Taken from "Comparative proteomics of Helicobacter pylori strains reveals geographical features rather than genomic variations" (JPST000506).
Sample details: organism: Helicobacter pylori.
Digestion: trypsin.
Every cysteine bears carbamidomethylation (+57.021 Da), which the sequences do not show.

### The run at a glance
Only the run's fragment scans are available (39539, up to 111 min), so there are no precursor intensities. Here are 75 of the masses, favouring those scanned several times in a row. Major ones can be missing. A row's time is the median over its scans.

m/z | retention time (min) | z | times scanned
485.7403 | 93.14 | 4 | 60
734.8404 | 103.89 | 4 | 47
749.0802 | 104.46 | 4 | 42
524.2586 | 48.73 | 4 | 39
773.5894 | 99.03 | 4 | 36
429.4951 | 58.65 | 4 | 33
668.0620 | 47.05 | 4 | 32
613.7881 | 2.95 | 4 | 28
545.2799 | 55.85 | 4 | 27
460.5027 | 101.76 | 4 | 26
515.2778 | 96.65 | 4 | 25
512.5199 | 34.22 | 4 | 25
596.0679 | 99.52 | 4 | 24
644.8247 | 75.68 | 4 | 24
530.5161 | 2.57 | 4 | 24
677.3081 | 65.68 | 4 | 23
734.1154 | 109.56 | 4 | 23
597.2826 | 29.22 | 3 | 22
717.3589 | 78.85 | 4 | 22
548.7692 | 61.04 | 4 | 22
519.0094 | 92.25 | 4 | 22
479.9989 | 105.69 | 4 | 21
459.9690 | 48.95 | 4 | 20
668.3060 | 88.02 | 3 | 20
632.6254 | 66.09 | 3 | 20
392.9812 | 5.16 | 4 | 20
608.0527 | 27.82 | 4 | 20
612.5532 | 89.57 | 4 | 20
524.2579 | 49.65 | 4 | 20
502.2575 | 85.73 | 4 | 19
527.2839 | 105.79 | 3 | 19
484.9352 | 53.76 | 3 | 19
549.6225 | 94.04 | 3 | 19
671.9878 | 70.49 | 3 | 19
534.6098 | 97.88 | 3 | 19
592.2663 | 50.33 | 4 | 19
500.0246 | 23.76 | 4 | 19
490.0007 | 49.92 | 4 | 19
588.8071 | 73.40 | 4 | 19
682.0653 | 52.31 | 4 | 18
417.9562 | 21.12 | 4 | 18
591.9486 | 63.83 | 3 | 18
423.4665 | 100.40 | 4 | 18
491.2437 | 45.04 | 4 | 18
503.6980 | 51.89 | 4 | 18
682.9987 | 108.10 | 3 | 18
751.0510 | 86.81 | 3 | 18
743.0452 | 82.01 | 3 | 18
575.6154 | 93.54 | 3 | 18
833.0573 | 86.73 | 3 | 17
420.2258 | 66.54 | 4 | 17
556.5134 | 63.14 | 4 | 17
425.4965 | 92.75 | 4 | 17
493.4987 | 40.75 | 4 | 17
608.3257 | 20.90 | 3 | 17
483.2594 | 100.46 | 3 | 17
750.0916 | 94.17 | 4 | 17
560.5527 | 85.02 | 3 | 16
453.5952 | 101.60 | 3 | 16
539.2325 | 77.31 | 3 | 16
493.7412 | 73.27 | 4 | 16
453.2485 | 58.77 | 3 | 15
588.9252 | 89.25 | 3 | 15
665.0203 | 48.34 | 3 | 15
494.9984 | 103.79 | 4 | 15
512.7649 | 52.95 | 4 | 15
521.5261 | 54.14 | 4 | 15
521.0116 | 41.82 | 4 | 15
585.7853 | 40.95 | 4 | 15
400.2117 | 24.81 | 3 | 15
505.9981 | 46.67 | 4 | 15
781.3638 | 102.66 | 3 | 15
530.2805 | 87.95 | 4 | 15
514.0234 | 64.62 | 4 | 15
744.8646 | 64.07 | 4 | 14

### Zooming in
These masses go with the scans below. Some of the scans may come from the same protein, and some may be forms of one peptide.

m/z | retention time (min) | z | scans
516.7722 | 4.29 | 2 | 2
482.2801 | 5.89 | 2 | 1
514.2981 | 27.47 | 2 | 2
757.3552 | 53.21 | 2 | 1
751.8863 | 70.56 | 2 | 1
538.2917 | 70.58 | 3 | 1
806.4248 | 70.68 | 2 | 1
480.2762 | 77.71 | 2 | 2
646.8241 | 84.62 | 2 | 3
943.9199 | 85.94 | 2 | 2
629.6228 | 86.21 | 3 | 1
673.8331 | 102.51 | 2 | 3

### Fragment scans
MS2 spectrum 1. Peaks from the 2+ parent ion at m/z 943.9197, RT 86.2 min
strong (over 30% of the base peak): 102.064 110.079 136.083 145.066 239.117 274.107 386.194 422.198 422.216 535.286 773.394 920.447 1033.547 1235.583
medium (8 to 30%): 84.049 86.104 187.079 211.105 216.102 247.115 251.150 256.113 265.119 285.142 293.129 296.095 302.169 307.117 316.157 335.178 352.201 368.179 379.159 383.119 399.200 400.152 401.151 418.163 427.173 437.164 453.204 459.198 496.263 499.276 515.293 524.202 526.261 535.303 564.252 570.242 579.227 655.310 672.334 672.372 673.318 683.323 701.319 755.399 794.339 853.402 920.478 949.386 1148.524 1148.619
Peptide matches:
1) SGEYSQSDIFTHISGMK (99%)
From: Hydroxyacid dehydrogenase (BB468_04835, A0AB36S3N4)
Annotation: 145.066 [b2], 274.107 [b3], 335.178 [y3], 352.201 [internal THI], 379.159 [internal YSQ], 422.198 [y4], 437.164 [b4], 524.202 [b5], 535.286 [y5], 655.310 [y6-NH3], 672.334 [y6], 673.318 [y12-H2O 2+], 755.399 [y7-H2O], 773.394 [y7], 920.478 [y8], 949.386 [b9-H2O], 1033.547 [y9], 1148.619 [y10], 1235.583 [y11]

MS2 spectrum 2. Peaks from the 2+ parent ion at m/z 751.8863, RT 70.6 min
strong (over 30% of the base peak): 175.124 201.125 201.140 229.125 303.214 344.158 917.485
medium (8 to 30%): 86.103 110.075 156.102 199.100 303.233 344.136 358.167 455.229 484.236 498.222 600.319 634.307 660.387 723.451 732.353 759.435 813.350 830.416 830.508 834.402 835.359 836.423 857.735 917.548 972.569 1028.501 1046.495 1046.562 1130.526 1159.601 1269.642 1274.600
Peptide matches:
1) DIDIESAVLEDKR (99%)
From: Aspartate carbamoyltransferase catalytic subunit (pyrB, Q9ZM81)
Annotation: 175.124 [y1], 201.125 [a2], 229.125 [b2], 303.214 [y2], 344.136 [b3], 358.167 [internal DIE], 660.387 [y5], 759.435 [y6], 917.485 [y8], 1028.501 [y9-H2O], 1046.562 [y9], 1159.601 [y10]

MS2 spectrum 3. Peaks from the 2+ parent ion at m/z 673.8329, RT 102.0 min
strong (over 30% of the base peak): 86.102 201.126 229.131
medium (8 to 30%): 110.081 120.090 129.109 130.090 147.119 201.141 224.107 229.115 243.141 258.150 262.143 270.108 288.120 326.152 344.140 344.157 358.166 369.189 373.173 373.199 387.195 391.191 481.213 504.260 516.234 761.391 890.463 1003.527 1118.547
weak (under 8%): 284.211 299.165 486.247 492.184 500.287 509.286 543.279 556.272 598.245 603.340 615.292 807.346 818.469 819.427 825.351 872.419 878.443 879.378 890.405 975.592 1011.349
Compared with scan 2, the neutral mass is about 156.11 Da lighter. The peaks in common include scan 2's b3. Shifted by that mass: scan 2's y6 to 603.340 (y5 here), y8 to 761.391 (y7 here), y9 to 890.463 (y8 here).
Peptide matches:
1) DIDIESAVLEDK (99%)
From: Aspartate carbamoyltransferase catalytic subunit (pyrB, Q9ZM81)
Annotation: 130.090 [y1-NH3], 201.126 [a2], 229.115 [b2], 262.143 [y2], 270.108 [internal ESA-H2O], 288.120 [internal ESA], 344.140 [b3], 373.173 [y3-H2O], 391.191 [y3], 486.247 [y4-H2O], 504.260 [y4], 603.340 [y5], 761.391 [y7], 872.419 [y8-H2O], 890.463 [y8], 1003.527 [y9], 1118.547 [y10]

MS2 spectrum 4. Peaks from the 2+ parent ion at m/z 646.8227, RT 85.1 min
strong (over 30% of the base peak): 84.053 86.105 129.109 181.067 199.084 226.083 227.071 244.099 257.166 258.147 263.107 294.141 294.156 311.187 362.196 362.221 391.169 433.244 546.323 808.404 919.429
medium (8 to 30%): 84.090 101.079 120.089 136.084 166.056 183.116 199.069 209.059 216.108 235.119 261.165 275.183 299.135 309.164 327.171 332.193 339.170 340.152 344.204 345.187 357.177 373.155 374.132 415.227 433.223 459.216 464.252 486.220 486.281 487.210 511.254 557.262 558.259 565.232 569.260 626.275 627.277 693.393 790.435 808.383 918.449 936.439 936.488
Peptide matches:
1) ENIQDFLASQK (99%)
From: Hydroxyacid dehydrogenase (BB468_04835, A0AB36S3N4)
Annotation: 226.083 [b2-H2O], 227.071 [b2-NH3], 244.099 [b2], 258.147 [y2-NH3], 332.193 [internal FLA], 339.170 [b3-H2O], 340.152 [b3-NH3], 344.204 [y3-H2O], 345.187 [y3-NH3], 357.177 [b3], 362.196 [y3], 415.227 [y4-H2O], 433.244 [y4], 546.323 [y5], 693.393 [y6], 790.435 [y7-H2O], 808.404 [y7], 918.449 [y8-H2O], 919.429 [y8-NH3], 936.488 [y8]

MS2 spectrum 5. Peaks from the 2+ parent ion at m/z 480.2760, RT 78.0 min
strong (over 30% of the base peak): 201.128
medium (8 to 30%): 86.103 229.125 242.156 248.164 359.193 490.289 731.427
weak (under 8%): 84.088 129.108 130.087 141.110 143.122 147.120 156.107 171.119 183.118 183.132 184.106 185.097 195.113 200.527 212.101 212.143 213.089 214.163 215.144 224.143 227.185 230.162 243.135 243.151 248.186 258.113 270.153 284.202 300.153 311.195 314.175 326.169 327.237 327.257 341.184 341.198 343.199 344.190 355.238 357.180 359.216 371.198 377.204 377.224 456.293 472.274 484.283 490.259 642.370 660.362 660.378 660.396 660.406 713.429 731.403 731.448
Peptide matches:
1) DLAGILETK (99%)
From: a variant or close relative of Hydroxyacid dehydrogenase (BB468_04835, A0AB36S3N4)
Annotation: 130.087 [y1-NH3], 201.128 [a2], 215.144 [internal LE-CO], 229.125 [b2], 242.156 [internal LAG], 243.135 [internal LE], 248.164 [y2], 284.202 [internal GIL], 300.153 [b3], 355.238 [internal LAGI], 357.180 [b4], 359.193 [y3-H2O], 377.204 [y3], 472.274 [y4-H2O], 490.289 [y4], 642.370 [y6-H2O], 660.396 [y6], 713.429 [y7-H2O], 731.427 [y7]

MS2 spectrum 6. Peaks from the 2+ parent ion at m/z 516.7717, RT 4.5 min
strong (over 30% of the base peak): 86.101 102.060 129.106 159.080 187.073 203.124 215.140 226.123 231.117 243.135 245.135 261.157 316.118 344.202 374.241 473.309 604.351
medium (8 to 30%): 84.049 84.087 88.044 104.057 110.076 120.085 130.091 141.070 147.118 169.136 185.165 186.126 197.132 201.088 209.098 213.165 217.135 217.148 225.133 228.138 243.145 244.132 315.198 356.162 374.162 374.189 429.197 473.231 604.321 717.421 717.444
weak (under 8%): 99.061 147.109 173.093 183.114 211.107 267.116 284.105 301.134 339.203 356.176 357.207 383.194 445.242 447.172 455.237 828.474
Peptide matches:
1) DAEIMVLNK (99%)
From: Hydroxyacid dehydrogenase (BB468_04835, A0AB36S3N4)
Annotation: 130.091 [y1-NH3], 147.109 [y1], 159.080 [a2], 187.073 [b2], 243.145 [y2-H2O], 244.132 [y2-NH3], 261.157 [y2], 316.118 [b3], 344.202 [internal IMV], 357.207 [y3-NH3], 374.241 [y3], 429.197 [b4], 473.309 [y4], 604.351 [y5], 717.444 [y6], 828.474 [y7-H2O]

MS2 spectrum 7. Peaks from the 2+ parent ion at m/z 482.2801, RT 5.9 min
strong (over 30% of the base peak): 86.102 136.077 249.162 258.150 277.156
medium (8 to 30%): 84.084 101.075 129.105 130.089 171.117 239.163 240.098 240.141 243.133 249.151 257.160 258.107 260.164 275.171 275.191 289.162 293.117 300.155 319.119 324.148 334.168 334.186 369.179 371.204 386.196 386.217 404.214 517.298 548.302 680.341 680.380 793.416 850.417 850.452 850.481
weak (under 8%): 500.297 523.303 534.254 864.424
Peptide matches:
1) IGLYLEQK (99%)
From: a variant or close relative of Restriction endonuclease (B0X64_09995, A0A2A6UR99)
Annotation: 129.105 [y1-H2O], 130.089 [y1-NH3], 136.077 [immonium Y], 171.117 [b2], 257.160 [y2-H2O], 258.150 [y2-NH3], 275.171 [y2], 386.196 [y3-H2O], 404.214 [y3], 517.298 [y4], 534.254 [internal YLEQ], 680.380 [y5], 793.416 [y6], 850.481 [y7]

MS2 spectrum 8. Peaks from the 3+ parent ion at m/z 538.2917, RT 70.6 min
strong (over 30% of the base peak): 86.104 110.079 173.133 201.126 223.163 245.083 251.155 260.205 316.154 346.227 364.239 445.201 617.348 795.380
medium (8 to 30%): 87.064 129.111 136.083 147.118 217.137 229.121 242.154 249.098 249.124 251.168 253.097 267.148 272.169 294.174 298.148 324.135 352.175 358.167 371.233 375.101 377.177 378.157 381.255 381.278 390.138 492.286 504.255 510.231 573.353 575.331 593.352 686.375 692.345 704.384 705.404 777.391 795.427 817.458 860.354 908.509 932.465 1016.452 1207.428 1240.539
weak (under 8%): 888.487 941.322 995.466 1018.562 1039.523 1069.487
Peptide matches:
1) HLLQTSDLSLDEIK as its M+1 isotope (99%)
From: Aspartate carbamoyltransferase catalytic subunit (pyrB, Q9ZM81)
Annotation: 147.118 [y1], 223.163 [a2], 251.155 [b2], 260.205 [y2], 316.154 [internal SDL], 346.227 [b3-H2O], 358.167 [internal LDE], 364.239 [b3], 371.233 [y3-H2O], 492.286 [b4], 504.255 [y4], 575.331 [b5-H2O], 593.352 [b5], 617.348 [y5], 686.375 [y6-H2O], 704.384 [y6], 777.391 [b7-H2O], 795.380 [b7], 817.458 [y7], 908.509 [b8], 932.465 [y8]

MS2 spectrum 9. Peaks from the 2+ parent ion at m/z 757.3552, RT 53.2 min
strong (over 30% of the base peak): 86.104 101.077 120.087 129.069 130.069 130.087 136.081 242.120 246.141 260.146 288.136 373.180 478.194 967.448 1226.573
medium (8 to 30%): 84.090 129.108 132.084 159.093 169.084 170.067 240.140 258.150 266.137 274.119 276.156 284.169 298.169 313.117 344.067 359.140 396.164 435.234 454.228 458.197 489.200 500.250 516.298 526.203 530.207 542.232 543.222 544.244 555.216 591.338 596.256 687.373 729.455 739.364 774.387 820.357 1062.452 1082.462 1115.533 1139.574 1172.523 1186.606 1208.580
Peptide matches:
1) TWSATFNDTTLEK (90%)
From: Restriction endonuclease (B0X64_09995, A0A2A6UR99)
Annotation: 130.087 [y1-NH3], 159.093 [immonium W], 258.150 [y2-H2O], 260.146 [a2], 276.156 [y2], 288.136 [b2], 478.194 [internal TFND], 591.338 [y5], 967.448 [y8], 1139.574 [y10], 1208.580 [y11-H2O], 1226.573 [y11]

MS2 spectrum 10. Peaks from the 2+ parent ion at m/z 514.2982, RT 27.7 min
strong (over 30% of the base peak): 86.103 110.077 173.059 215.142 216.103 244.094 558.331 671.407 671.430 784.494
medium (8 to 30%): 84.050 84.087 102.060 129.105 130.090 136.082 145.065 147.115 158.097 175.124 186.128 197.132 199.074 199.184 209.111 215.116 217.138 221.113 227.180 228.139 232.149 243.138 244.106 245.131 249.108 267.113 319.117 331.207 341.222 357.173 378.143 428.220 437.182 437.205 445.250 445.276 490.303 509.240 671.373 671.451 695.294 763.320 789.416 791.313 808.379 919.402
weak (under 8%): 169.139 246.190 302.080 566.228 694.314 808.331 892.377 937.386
Peptide matches:
1) DGAILINVGR (99%)
From: Hydroxyacid dehydrogenase (BB468_04835, A0AB36S3N4)
Annotation: 145.065 [a2], 158.097 [y1-NH3], 173.059 [b2], 175.124 [y1], 215.116 [y2-NH3], 216.103 [a3], 232.149 [y2], 244.094 [b3], 331.207 [y3], 341.222 [internal LIN], 357.173 [b4], 428.220 [y4-NH3], 445.250 [y4], 558.331 [y5], 671.430 [y6], 784.494 [y7]

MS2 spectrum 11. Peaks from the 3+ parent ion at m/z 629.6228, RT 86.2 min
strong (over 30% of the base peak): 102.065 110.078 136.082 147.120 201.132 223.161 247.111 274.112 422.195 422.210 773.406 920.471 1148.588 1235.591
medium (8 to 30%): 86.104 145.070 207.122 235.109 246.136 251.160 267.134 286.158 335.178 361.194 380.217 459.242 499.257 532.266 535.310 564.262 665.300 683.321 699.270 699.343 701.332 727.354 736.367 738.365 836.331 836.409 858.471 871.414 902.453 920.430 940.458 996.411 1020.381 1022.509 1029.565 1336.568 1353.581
The same neutral mass as scan 1, at another charge and at about the same time. Recurring here: scan 1's y3, y7 and y8.
Peptide matches:
1) SGEYSQSDIFTHISGMK (99%)
From: Hydroxyacid dehydrogenase (BB468_04835, A0AB36S3N4)
Annotation: 335.178 [y3], 422.210 [y4], 773.406 [y7], 902.453 [y8-H2O], 920.471 [y8], 1148.588 [y10]

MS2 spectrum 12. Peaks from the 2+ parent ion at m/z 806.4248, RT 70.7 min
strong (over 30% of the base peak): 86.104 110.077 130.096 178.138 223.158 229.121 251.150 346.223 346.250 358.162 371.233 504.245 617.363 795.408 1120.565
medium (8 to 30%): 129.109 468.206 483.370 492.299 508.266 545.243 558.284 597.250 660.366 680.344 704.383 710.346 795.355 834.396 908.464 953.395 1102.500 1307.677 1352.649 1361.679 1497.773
Peptide matches:
1) HLLQTSDLSLDEIK (90%)
From: Aspartate carbamoyltransferase catalytic subunit (pyrB, Q9ZM81)
Annotation: 223.158 [a2], 229.121 [internal DL], 251.150 [b2], 346.223 [b3-H2O], 358.162 [internal LDE], 371.233 [y3-H2O], 492.299 [b4], 617.363 [y5], 704.383 [y6], 795.408 [b7], 908.464 [b8], 1120.565 [y10], 1352.649 [b12], 1361.679 [y12]

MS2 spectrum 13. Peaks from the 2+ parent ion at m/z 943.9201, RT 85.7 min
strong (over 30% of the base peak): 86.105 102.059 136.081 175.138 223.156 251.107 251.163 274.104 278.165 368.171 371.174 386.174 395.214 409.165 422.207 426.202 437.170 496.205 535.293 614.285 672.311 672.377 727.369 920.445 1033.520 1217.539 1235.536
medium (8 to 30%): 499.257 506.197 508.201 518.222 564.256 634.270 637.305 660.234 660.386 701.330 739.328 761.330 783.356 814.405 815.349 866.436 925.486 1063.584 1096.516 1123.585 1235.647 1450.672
The same precursor as scan 1. The peaks in common include scan 1's b3, b4, y4 and y5.
Peptide matches:
1) SGEYSQSDIFTHISGMK (90%)
From: Hydroxyacid dehydrogenase (BB468_04835, A0AB36S3N4)
Annotation: 274.104 [b3], 422.207 [y4], 437.170 [b4], 506.197 [b5-H2O], 508.201 [internal EYSQ], 535.293 [y5], 634.270 [b6-H2O], 920.445 [y8], 1033.520 [y9], 1235.647 [y11], 1450.672 [y13]

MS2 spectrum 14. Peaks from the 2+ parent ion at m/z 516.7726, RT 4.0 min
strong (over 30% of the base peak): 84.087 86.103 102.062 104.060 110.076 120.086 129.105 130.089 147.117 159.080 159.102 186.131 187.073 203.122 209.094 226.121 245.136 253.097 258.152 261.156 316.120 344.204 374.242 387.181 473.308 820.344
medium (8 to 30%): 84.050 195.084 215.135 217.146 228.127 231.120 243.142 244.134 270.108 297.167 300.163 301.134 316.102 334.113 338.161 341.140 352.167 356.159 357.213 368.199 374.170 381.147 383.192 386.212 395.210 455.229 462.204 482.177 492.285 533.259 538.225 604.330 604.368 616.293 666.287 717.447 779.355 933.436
Same precursor as scan 6. The peaks in common include scan 6's b2, b3, y2, y3, y4 and y6.
Peptide matches:
1) DAEIMVLNK (99%)
From: Hydroxyacid dehydrogenase (BB468_04835, A0AB36S3N4)
Annotation: 129.105 [y1-H2O], 130.089 [y1-NH3], 147.117 [y1], 159.080 [a2], 187.073 [b2], 244.134 [y2-NH3], 261.156 [y2], 316.120 [b3], 344.204 [internal IMV], 357.213 [y3-NH3], 374.242 [y3], 473.308 [y4], 604.330 [y5], 717.447 [y6]

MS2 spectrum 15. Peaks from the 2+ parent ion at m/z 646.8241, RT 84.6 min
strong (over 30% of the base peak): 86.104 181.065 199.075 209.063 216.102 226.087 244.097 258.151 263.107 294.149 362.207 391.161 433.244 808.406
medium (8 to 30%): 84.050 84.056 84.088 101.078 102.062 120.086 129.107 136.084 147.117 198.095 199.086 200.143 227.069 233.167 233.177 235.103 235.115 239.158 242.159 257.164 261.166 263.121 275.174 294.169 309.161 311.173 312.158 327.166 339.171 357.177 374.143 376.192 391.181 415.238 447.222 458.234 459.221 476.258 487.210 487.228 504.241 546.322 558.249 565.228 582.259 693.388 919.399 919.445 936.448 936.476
Same precursor as scan 4. Recurring here: that scan's b2, b3, y4, y5, y6, y7 and y8.
Peptide matches:
1) ENIQDFLASQK (99%)
From: Hydroxyacid dehydrogenase (BB468_04835, A0AB36S3N4)
Annotation: 147.117 [y1], 216.102 [a2], 226.087 [b2-H2O], 227.069 [b2-NH3], 233.167 [internal FL-CO], 244.097 [b2], 257.164 [y2-H2O], 258.151 [y2-NH3], 261.166 [internal FL], 263.107 [internal DF], 275.174 [y2], 339.171 [b3-H2O], 357.177 [b3], 362.207 [y3], 376.192 [internal DFL], 391.161 [internal QDF], 415.238 [y4-H2O], 433.244 [y4], 447.222 [internal DFLA], 504.241 [internal IQDF], 546.322 [y5], 582.259 [b5-H2O], 693.388 [y6], 808.406 [y7], 919.445 [y8-NH3], 936.476 [y8]

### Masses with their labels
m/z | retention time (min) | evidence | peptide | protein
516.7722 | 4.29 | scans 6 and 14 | DAEIMVLNK | Hydroxyacid dehydrogenase (A0AB36S3N4)
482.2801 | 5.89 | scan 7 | IGLYLEQK | a variant or close relative of Restriction endonuclease (A0A2A6UR99)
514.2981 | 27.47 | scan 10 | DGAILINVGR | Hydroxyacid dehydrogenase (A0AB36S3N4)
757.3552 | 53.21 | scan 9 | TWSATFNDTTLEK | Restriction endonuclease (A0A2A6UR99)
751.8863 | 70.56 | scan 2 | DIDIESAVLEDKR | pyrB
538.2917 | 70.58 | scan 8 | HLLQTSDLSLDEIK as its M+1 isotope | pyrB
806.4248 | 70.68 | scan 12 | HLLQTSDLSLDEIK | pyrB
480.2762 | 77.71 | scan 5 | DLAGILETK | a variant or close relative of Hydroxyacid dehydrogenase (A0AB36S3N4)
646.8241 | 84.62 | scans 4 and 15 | ENIQDFLASQK | Hydroxyacid dehydrogenase (A0AB36S3N4)
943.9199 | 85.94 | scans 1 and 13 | SGEYSQSDIFTHISGMK | Hydroxyacid dehydrogenase (A0AB36S3N4)
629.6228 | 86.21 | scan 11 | SGEYSQSDIFTHISGMK | Hydroxyacid dehydrogenase (A0AB36S3N4)
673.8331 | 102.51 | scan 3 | DIDIESAVLEDK | pyrB

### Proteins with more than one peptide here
- Scans 1, 4, 5, 6, 10, 11, 13, 14 and 15: 5 peptides of Hydroxyacid dehydrogenase (BB468_04835, A0AB36S3N4) or of its close relatives.
- Scans 2, 3, 8 and 12: 3 peptides of Aspartate carbamoyltransferase catalytic subunit (pyrB, Q9ZM81). These scans cover residues 7-20 and 271-283 of its 307 residues.
- Scans 7 and 9: 2 peptides of Restriction endonuclease (B0X64_09995, A0A2A6UR99) or of its close relatives.